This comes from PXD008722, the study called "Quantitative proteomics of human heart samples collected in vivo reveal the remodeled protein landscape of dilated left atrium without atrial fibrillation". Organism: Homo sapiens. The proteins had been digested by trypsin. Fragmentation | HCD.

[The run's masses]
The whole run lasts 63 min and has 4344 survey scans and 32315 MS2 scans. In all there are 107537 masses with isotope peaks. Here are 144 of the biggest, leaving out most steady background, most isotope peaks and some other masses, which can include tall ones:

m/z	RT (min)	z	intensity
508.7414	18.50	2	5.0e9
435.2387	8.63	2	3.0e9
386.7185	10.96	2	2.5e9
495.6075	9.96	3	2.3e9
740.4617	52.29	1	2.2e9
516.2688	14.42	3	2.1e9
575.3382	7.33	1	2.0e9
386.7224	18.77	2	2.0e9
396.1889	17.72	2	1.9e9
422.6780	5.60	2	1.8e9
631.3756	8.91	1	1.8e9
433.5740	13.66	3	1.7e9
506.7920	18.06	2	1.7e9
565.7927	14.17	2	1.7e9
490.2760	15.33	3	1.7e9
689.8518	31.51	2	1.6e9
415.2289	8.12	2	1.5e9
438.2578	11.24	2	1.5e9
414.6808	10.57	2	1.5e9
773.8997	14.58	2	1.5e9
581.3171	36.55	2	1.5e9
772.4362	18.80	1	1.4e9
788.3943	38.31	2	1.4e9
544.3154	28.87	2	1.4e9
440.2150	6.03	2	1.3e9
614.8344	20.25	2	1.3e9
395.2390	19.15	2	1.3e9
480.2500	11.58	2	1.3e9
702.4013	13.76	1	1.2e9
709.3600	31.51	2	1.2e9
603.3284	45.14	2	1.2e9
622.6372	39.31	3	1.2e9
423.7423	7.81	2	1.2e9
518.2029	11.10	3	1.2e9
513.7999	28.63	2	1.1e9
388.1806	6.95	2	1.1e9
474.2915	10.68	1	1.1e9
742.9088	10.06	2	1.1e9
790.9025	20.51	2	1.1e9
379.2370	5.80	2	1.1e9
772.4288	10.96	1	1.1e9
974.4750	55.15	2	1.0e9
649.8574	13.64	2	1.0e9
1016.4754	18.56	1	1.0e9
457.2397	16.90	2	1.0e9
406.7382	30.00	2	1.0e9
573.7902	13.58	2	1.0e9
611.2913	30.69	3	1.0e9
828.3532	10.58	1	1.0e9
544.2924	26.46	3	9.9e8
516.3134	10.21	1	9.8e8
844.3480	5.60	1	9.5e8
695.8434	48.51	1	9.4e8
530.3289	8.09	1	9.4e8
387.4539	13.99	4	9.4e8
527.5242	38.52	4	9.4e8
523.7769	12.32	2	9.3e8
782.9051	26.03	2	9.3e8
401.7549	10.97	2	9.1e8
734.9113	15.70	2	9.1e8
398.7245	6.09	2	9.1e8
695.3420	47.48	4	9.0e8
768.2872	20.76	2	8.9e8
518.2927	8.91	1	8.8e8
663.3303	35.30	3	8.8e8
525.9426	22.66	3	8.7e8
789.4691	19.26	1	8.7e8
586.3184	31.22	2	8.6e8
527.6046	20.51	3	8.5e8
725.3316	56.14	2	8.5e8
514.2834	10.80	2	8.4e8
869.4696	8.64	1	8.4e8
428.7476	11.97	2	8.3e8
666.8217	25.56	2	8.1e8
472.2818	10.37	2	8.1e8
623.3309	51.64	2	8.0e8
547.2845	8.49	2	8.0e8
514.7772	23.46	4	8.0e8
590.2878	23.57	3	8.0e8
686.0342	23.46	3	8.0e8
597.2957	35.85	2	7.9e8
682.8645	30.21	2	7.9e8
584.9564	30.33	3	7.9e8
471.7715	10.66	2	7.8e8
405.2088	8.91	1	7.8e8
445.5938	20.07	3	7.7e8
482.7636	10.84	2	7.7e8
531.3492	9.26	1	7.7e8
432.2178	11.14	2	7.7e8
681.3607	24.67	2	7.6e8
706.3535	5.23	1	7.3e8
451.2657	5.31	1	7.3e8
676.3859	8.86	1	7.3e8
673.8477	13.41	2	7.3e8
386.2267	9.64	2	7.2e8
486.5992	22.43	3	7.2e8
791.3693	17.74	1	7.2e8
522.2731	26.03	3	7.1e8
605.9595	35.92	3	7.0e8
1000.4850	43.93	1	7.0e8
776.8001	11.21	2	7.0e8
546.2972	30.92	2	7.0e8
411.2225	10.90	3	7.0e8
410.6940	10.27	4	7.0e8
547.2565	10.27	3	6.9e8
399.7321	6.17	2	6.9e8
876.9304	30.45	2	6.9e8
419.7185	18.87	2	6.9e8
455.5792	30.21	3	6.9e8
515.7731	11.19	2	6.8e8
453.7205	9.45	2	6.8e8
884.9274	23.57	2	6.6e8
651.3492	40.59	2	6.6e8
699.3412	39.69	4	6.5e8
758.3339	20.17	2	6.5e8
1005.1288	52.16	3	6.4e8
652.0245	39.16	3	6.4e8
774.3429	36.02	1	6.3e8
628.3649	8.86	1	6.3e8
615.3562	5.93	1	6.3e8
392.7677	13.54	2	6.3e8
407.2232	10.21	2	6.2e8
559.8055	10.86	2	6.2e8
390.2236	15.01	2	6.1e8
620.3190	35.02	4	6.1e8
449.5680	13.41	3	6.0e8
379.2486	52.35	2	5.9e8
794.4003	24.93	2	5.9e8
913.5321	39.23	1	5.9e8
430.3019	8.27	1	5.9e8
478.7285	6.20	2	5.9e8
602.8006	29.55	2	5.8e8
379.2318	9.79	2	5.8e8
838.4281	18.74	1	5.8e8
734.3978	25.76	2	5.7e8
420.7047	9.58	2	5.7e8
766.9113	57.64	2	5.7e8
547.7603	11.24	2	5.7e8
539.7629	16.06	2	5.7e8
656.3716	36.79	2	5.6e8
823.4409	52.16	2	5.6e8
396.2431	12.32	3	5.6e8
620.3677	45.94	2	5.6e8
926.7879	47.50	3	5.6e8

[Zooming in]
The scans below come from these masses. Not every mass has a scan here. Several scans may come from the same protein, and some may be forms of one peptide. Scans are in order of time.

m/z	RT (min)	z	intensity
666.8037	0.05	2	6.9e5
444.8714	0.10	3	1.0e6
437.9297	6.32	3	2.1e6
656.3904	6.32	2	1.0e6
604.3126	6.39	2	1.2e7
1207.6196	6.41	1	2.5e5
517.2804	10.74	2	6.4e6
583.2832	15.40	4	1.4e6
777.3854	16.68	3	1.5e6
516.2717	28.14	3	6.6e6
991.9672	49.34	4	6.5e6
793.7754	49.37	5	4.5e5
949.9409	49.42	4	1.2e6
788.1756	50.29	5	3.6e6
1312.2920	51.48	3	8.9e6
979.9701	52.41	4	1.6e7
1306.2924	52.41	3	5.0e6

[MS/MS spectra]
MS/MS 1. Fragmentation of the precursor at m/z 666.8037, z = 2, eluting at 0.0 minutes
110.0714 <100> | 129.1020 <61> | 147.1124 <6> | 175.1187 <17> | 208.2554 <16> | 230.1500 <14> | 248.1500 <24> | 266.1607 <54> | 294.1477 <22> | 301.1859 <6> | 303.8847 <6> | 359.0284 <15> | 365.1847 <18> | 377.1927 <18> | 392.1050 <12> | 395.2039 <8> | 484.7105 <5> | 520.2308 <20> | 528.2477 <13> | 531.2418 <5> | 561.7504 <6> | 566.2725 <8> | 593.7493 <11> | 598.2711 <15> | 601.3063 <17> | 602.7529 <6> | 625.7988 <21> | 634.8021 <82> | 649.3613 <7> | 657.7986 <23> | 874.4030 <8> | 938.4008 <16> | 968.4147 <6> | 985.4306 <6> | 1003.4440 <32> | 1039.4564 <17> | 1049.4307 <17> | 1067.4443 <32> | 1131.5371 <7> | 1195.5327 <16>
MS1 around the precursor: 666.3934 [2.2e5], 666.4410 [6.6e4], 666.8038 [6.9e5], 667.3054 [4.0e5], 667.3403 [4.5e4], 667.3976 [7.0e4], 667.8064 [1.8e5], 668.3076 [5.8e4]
Possible peptides:
#1 HKETGN[Deamidated]HYAM[Oxidation]K (0.90)
What each peak is:
110.0714: immonium H
129.1020: y1-18
147.1124: y1
230.1500: y2-64
248.1500: b2-18
266.1607: b2
294.1477: y2
301.1859: y3-64
365.1847: y3
377.1927: b3-18
395.2039: b3
484.7105: b8(2+)
520.2308: b9(2+)
528.2477: y4
566.2725: y10-64(2+)
593.7493: b10(2+)
598.2711: y10(2+)
601.3063: y5-64
634.8021: precursor-64(2+)
657.7986: precursor-18(2+)
874.4030: y8-64
938.4008: y8
968.4147: b8
1003.4440: y9-64
1039.4564: b9
1049.4307: y9-18
1067.4443: y9
1131.5371: y10-64
1195.5327: y10

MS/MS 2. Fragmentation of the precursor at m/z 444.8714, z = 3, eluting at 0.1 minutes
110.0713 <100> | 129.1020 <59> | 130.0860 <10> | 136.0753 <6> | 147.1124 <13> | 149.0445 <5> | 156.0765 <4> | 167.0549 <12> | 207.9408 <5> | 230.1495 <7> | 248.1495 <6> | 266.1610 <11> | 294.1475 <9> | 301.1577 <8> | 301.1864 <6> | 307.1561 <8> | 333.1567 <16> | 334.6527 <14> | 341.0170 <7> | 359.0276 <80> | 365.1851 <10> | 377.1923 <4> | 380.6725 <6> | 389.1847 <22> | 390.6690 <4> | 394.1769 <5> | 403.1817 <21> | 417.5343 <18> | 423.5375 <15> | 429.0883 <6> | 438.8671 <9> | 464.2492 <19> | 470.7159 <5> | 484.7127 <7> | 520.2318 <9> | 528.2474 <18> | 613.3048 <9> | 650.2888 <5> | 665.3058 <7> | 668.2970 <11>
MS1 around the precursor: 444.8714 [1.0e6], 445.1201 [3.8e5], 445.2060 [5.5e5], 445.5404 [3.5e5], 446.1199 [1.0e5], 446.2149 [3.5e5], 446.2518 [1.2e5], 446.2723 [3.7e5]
The same neutral mass as scan 1, at another charge and at about the same time. The peaks in common include that scan's b2, b8(2+), b9(2+), y1, y2, y3 and y4.
Possible peptides:
#1 HKETGN[Deamidated]HYAM[Oxidation]K (0.98)
What each peak is:
110.0713: immonium H
129.1020: y1-18
130.0860: y1-17
136.0753: immonium Y
147.1124: y1
230.1495: y2-64
248.1495: b2-18
266.1610: b2
294.1475: y2
301.1577: y5-64(2+)
301.1864: y3-64
333.1567: y5(2+)
334.6527: b6(2+)
365.1851: y3
377.1923: b3-18
390.6690: y6(2+)
394.1769: b7-18(2+)
403.1817: b7(2+)
423.5375: precursor-64(3+)
438.8671: precursor-18(3+)
464.2492: y4-64
484.7127: b8(2+)
520.2318: b9(2+)
528.2474: y4
650.2888: b6-18
665.3058: y5
668.2970: b6

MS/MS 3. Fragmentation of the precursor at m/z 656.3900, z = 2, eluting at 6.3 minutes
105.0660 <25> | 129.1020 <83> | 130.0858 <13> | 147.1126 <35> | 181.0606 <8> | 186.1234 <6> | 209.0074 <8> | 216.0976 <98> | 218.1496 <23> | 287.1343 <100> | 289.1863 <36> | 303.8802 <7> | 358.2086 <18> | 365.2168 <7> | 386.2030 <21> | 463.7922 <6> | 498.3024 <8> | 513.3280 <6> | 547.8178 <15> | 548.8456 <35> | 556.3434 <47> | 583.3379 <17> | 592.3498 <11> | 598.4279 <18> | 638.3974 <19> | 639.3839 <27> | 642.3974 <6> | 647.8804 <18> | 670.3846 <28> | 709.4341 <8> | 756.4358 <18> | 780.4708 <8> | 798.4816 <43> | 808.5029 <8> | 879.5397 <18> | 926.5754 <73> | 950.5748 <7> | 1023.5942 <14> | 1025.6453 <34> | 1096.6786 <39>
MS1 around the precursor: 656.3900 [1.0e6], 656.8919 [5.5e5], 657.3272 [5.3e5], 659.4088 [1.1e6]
Possible peptides:
#1 SQAVKKNPGIAAK (0.99)
What each peak is:
129.1020: y1-18
130.0858: y1-17
147.1126: y1
216.0976: b2
218.1496: y2
287.1343: b3
289.1863: y3
358.2086: a4
386.2030: b4
463.7922: y9(2+)
513.3280: y10(2+)
547.8178: b11(2+)
548.8456: y11(2+)
556.3434: y6
583.3379: b12(2+)
642.3974: b6
647.8804: precursor-17(2+)
670.3846: y7
756.4358: b7
798.4816: y8
926.5754: y9
1023.5942: b10
1025.6453: y10
1096.6786: y11

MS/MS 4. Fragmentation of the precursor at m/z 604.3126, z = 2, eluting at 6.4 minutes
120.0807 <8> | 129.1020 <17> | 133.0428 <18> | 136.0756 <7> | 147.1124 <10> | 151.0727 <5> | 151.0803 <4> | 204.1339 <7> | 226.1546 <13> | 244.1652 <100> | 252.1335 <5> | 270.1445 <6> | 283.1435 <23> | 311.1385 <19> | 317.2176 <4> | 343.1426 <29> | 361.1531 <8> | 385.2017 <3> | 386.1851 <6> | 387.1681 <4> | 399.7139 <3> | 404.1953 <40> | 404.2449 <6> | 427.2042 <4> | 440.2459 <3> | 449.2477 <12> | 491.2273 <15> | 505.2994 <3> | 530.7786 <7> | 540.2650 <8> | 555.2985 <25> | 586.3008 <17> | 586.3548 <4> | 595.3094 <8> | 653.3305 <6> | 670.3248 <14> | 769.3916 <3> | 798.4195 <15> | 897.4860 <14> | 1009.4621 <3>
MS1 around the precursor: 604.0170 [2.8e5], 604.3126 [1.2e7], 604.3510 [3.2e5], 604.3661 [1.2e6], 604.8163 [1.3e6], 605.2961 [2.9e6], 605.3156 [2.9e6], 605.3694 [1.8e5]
Possible peptides:
#1 FYVKDHRN[Deamidated]K (0.95)
What each peak is:
120.0807: immonium F
129.1020: y1-18
136.0756: immonium Y
147.1124: y1
283.1435: a2
311.1385: b2
399.7139: y6(2+)
440.2459: y7-18(2+)
449.2477: y7(2+)
530.7786: y8(2+)
555.2985: y4
595.3094: precursor-18(2+)
653.3305: b5
670.3248: y5
798.4195: y6
897.4860: y7

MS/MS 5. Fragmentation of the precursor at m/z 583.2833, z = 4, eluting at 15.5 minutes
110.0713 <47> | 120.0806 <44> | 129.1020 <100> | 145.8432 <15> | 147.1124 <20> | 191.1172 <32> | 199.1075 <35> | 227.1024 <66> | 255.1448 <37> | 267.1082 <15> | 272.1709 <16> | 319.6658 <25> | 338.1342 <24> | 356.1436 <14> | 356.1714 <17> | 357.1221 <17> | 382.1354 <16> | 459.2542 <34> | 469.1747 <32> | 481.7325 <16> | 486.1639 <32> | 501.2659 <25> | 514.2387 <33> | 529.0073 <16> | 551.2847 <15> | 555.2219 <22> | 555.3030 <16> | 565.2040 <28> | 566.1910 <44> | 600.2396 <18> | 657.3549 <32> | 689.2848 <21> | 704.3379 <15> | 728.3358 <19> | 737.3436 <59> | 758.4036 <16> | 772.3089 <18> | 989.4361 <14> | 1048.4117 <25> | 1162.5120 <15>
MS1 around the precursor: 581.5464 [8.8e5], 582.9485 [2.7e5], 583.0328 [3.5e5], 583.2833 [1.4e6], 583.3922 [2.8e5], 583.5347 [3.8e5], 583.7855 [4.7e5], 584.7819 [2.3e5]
Possible peptides:
#1 AFHEDKKPSKLFEDDEHEK picked at isotope +1 (0.90)
What each peak is:
110.0713: immonium H
120.0806: immonium F
129.1020: y1-18
147.1124: y1
191.1172: a2
356.1714: b3
382.1354: internal-HED
501.2659: internal-EDKK
600.2396: b5
704.3379: y17(3+)
728.3358: b6
737.3436: y12(2+)
772.3089: y6
1048.4117: y8

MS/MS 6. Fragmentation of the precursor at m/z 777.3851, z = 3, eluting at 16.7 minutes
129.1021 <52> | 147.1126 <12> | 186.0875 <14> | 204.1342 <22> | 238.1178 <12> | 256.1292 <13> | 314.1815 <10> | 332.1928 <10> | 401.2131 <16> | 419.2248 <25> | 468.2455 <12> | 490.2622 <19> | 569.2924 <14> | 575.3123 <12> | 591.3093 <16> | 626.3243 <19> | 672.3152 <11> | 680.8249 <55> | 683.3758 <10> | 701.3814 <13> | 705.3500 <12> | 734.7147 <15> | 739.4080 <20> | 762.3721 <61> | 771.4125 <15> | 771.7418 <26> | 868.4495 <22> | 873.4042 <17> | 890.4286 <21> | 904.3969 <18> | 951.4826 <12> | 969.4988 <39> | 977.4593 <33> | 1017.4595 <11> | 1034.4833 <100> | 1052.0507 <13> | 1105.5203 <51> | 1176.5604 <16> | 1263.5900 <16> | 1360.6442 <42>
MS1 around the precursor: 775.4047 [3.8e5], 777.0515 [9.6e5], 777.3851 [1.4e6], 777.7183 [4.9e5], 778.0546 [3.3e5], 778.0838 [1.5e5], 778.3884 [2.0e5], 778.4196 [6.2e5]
Possible peptides:
#1 GQKSPGALETPSAAGSQGNTASQGK picked at isotope +1 (0.99)
What each peak is:
129.1021: y1-18
147.1126: y1
186.0875: b2
204.1342: y2
238.1178: internal-PSA-18
256.1292: internal-PSA
314.1815: b3
332.1928: y3
401.2131: b4
419.2248: y4
468.2455: internal-PGALE
490.2622: y5
569.2924: internal-PGALET
591.3093: y6
626.3243: b7
672.3152: y15-17(2+)
680.8249: y15(2+)
705.3500: y7
739.4080: b8
762.3721: y8
868.4495: b9
873.4042: y9-17
890.4286: y9
951.4826: b10-18
969.4988: b10
977.4593: y10
1017.4595: y11-17
1034.4833: y11
1105.5203: y12
1176.5604: y13
1263.5900: y14
1360.6442: y15

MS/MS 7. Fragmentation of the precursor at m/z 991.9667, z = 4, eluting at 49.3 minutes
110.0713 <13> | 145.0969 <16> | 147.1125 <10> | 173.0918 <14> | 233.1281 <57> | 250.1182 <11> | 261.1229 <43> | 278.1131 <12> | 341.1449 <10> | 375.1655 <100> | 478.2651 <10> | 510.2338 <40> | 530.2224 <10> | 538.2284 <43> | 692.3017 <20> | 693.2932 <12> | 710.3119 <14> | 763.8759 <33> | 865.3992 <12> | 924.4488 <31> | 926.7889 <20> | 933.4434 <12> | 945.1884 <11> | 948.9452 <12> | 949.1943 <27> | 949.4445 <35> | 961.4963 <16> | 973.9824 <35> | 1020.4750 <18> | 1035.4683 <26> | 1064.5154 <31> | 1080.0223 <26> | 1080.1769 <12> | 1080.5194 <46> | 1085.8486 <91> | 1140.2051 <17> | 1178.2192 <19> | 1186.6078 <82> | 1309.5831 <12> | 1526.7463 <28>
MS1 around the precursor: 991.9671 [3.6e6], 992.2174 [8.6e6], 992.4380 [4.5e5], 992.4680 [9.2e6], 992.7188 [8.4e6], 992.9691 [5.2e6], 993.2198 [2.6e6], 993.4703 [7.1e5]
Possible peptides:
#1 ATPYNYPVPVRDDGNM[Oxidation]PDVPSHPQDPQGPSLEW[Dioxidation]LK (0.35)
What each peak is:
110.0713: immonium H
145.0969: a2
147.1125: y1
173.0918: b2
233.1281: internal-PY-28
250.1182: internal-YN-28
261.1229: internal-PY
278.1131: internal-YN
341.1449: internal-PQD
375.1655: internal-PYN
478.2651: y3
530.2224: b5-17
538.2284: internal-PYNY
692.3017: b6-18
693.2932: b6-17
710.3119: b6
763.8759: y13(2+)
924.4488: y16(2+)
948.9452: y33(4+)
949.1943: y33(4+) M+1
949.4445: y33(4+) M+2
961.4963: y8
973.9824: y17(2+)
1020.4750: y27(3+)
1080.0223: y19(2+)
1080.5194: y19(2+) M+1
1085.8486: y29(3+)
1140.2051: y30(3+)
1178.2192: y31(3+)
1186.6078: y10
1526.7463: y13

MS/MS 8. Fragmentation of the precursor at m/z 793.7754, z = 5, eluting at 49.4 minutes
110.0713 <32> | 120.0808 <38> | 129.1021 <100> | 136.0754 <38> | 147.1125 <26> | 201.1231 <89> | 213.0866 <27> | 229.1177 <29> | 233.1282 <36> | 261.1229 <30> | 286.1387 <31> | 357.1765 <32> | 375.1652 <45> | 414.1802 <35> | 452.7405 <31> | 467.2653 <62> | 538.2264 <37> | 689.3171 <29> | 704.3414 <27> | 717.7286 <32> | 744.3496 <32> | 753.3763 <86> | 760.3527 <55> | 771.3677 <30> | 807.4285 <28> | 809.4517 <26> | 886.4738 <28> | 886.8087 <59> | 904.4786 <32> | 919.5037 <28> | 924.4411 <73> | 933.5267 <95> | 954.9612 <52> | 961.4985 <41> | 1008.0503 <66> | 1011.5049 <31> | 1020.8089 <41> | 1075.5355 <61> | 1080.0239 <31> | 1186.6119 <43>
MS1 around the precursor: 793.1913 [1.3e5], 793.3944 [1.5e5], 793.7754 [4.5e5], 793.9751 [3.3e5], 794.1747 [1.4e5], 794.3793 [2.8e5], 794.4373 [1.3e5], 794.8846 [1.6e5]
Possible peptides:
#1 ATPYNYPVPVRDDGNM[Oxidation]PDVPSHPQDPQGPSLEW[Dioxidation]LK (0.30)
What each peak is:
110.0713: immonium H
129.1021: y1-18
136.0754: immonium Y
147.1125: y1
375.1652: internal-PYN
452.7405: y7(2+)
538.2264: internal-PYNY
807.4285: y6
886.4738: y7-18
904.4786: y7
924.4411: y16(2+)
961.4985: y8
1080.0239: y19(2+)
1186.6119: y10

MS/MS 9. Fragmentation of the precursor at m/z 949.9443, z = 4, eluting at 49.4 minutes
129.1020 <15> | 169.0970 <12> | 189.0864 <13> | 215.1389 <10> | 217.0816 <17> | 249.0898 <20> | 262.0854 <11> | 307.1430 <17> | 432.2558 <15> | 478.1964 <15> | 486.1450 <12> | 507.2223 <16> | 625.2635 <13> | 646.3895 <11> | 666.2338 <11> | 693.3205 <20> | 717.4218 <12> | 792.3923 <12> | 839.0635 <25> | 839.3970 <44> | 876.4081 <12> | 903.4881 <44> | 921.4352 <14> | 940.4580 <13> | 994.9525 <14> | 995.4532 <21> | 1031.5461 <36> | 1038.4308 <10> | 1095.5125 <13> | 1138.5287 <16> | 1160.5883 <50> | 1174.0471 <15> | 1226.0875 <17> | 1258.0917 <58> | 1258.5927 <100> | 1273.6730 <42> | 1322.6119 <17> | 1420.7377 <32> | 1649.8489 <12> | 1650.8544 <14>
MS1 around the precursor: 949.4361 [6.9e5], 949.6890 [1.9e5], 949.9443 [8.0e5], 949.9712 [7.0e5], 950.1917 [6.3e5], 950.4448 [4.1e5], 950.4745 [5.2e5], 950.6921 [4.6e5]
Possible peptides:
#1 SEGDNYSATLLEPAASSLSPDHKNM[Oxidation]EIEVSVAEC[Carbamidomethyl]K picked at isotope +2 (0.85)
What each peak is:
129.1020: y1-18
189.0864: a2
217.0816: b2
307.1430: y2
486.1450: b5-17
507.2223: y4
666.2338: b6
693.3205: y6
792.3923: y7
839.0635: y23(3+)
839.3970: y23(3+) M+1
921.4352: y8
994.9525: y17(2+)
995.4532: y17(2+) M+1
1038.4308: b10
1138.5287: y20(2+)
1174.0471: y21(2+)
1226.0875: y23-64(2+)
1258.0917: y23(2+)
1258.5927: y23(2+) M+1
1322.6119: y24(2+)

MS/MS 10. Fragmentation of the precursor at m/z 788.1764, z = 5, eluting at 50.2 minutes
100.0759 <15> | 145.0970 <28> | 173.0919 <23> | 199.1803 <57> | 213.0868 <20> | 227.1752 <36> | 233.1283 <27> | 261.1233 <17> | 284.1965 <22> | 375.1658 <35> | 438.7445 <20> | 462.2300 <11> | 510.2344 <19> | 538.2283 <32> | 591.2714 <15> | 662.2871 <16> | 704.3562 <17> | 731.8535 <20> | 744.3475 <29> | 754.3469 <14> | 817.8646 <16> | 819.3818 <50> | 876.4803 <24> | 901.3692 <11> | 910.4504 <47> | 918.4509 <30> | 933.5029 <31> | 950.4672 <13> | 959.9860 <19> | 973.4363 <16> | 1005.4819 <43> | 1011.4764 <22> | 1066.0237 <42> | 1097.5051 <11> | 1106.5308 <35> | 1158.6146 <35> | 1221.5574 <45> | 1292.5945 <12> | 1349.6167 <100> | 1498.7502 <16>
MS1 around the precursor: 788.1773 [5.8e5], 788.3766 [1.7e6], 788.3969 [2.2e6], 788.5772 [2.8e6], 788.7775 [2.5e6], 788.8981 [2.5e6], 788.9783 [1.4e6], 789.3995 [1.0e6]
Possible peptides:
#1 ATPYNYPVPVRDDGNM[Oxidation]PDVPSHPQDPQGPSLEW[Trp->Kynurenin]LK (0.30)
What each peak is:
145.0970: a2
173.0919: b2
375.1658: internal-PYN
438.7445: y7(2+)
538.2283: internal-PYNY
662.2871: internal-PSHPQD
876.4803: y7
910.4504: y16(2+)
933.5029: y8
959.9860: y17(2+)
1066.0237: y19(2+)
1158.6146: y10
1498.7502: y13

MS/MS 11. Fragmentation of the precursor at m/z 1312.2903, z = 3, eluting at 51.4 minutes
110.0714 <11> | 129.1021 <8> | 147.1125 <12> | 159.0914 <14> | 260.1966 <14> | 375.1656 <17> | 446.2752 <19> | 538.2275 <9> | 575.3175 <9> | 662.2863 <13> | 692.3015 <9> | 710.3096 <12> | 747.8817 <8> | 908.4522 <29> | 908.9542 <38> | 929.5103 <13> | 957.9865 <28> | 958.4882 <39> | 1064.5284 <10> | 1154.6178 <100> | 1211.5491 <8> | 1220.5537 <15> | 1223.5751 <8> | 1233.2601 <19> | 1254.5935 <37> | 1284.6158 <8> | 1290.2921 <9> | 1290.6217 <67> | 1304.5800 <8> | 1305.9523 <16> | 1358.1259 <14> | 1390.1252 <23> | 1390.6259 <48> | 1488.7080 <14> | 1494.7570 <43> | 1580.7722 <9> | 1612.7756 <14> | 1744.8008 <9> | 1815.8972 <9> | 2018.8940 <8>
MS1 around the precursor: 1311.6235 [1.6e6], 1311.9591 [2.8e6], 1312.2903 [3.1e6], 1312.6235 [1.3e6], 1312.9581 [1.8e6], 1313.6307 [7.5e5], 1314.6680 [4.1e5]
Possible peptides:
#1 ATPYNYPVPVRDDGN[Deamidated]M[Oxidation]PDVPSHPQDPQGPSLEWLK picked at isotope +1 (0.70)
#2 ATPYNYPVPVRDDGNM[Oxidation]PDVPSHPQDPQGPSLEWLK picked at isotope +2 (0.15)
What each peak is, taking the likeliest candidate:
110.0714: immonium H
129.1021: y1-18
147.1125: y1
159.0914: immonium W
260.1966: y2
375.1656: internal-PYN
446.2752: y3
538.2275: internal-PYNY
575.3175: y4
662.2863: internal-PSHPQD
692.3015: b6-18
710.3096: b6
747.8817: y13(2+)
908.4522: y16(2+)
908.9542: y16(2+) M+1
929.5103: y8
957.9865: y17(2+)
958.4882: y17(2+) M+1
1154.6178: y10
1211.5491: b22-18(2+)
1220.5537: b22(2+)
1223.5751: y22(2+)
1254.5935: y33(3+)
1290.6217: precursor-64(3+)
1305.9523: precursor-18(3+)
1390.6259: b25(2+)
1488.7080: b13
1494.7570: y13
1580.7722: y29-64(2+)
1612.7756: y29(2+)
1744.8008: b32(2+)
1815.8972: y16

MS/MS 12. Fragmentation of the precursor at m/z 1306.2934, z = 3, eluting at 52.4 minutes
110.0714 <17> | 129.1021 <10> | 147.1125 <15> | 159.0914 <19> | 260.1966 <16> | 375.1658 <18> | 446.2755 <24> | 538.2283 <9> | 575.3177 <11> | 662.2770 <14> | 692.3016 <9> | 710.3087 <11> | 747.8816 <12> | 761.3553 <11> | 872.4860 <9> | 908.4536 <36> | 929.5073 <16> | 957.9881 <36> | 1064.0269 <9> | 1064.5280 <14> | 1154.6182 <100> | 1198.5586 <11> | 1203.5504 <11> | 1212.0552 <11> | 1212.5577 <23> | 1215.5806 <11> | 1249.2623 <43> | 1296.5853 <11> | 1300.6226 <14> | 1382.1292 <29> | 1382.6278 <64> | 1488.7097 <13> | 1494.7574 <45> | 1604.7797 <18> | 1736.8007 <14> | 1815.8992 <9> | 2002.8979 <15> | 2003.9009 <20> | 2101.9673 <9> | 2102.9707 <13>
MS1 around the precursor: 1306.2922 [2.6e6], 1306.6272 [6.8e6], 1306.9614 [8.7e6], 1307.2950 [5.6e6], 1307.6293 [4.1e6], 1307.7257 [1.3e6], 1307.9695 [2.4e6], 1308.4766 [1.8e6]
Possible peptides:
#1 ATPYNYPVPVRDDGNMPDVPSHPQDPQGPSLEWLK (0.90)
What each peak is:
110.0714: immonium H
129.1021: y1-18
147.1125: y1
159.0914: immonium W
260.1966: y2
375.1658: internal-PYN
446.2755: y3
538.2283: internal-PYNY
575.3177: y4
692.3016: b6-18
710.3087: b6
747.8816: y13(2+)
872.4860: y7
908.4536: y16(2+)
929.5073: y8
957.9881: y17(2+)
1064.0269: y19(2+)
1064.5280: y19(2+) M+1
1154.6182: y10
1203.5504: b22-17(2+)
1212.0552: b22(2+)
1212.5577: b22(2+) M+1
1300.6226: precursor-17(3+)
1382.1292: b25(2+)
1382.6278: b25(2+) M+1
1488.7097: b13
1494.7574: y13
1815.8992: y16
2002.8979: b18
2003.9009: b18 M+1
2101.9673: b19
2102.9707: b19 M+1

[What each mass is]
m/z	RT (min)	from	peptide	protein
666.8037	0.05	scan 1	HKETGN[Deamidated]HYAM[Oxidation]K	PRKACA
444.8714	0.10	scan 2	HKETGN[Deamidated]HYAM[Oxidation]K	PRKACA
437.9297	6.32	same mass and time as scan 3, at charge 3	SQAVKKNPGIAAK	PALM2AKAP2
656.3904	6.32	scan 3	SQAVKKNPGIAAK	PALM2AKAP2
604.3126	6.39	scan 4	FYVKDHRN[Deamidated]K	CISD1
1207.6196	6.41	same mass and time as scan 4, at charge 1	FYVKDHRN[Deamidated]K	CISD1
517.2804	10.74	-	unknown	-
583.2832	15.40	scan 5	AFHEDKKPSKLFEDDEHEK picked at isotope +1	PALM2AKAP2
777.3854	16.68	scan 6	GQKSPGALETPSAAGSQGNTASQGK picked at isotope +1	PALM2AKAP2
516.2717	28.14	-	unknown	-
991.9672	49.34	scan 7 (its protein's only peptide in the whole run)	ATPYNYPVPVRDDGNM[Oxidation]PDVPSHPQDPQGPSLEW[Dioxidation]LK (only a guess)	NDUFA3, if the peptide is right (rests on one peptide)
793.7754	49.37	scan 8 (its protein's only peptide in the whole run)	ATPYNYPVPVRDDGNM[Oxidation]PDVPSHPQDPQGPSLEW[Dioxidation]LK (only a guess)	NDUFA3, if the peptide is right (rests on one peptide)
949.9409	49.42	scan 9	SEGDNYSATLLEPAASSLSPDHKNM[Oxidation]EIEVSVAEC[Carbamidomethyl]K picked at isotope +2	PALM2AKAP2
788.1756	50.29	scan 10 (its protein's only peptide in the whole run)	ATPYNYPVPVRDDGNM[Oxidation]PDVPSHPQDPQGPSLEW[Trp->Kynurenin]LK (only a guess)	NDUFA3, if the peptide is right (rests on one peptide)
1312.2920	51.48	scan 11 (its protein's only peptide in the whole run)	ATPYNYPVPVRDDGN[Deamidated]M[Oxidation]PDVPSHPQDPQGPSLEWLK picked at isotope +1 (uncertain)	NDUFA3 (rests on one peptide)
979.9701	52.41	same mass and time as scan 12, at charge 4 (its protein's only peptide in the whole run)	ATPYNYPVPVRDDGNMPDVPSHPQDPQGPSLEWLK	NDUFA3 (rests on one peptide)
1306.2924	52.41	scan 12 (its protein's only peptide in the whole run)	ATPYNYPVPVRDDGNMPDVPSHPQDPQGPSLEWLK	NDUFA3 (rests on one peptide)

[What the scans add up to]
- Scans 3, 5, 6 and 9: 4 peptides of PALM2-AKAP2 fusion protein (PALM2AKAP2, Q9Y2D5). These scans cover residues 208-242, 414-432, 459-471 and 621-645 of its 1103 residues.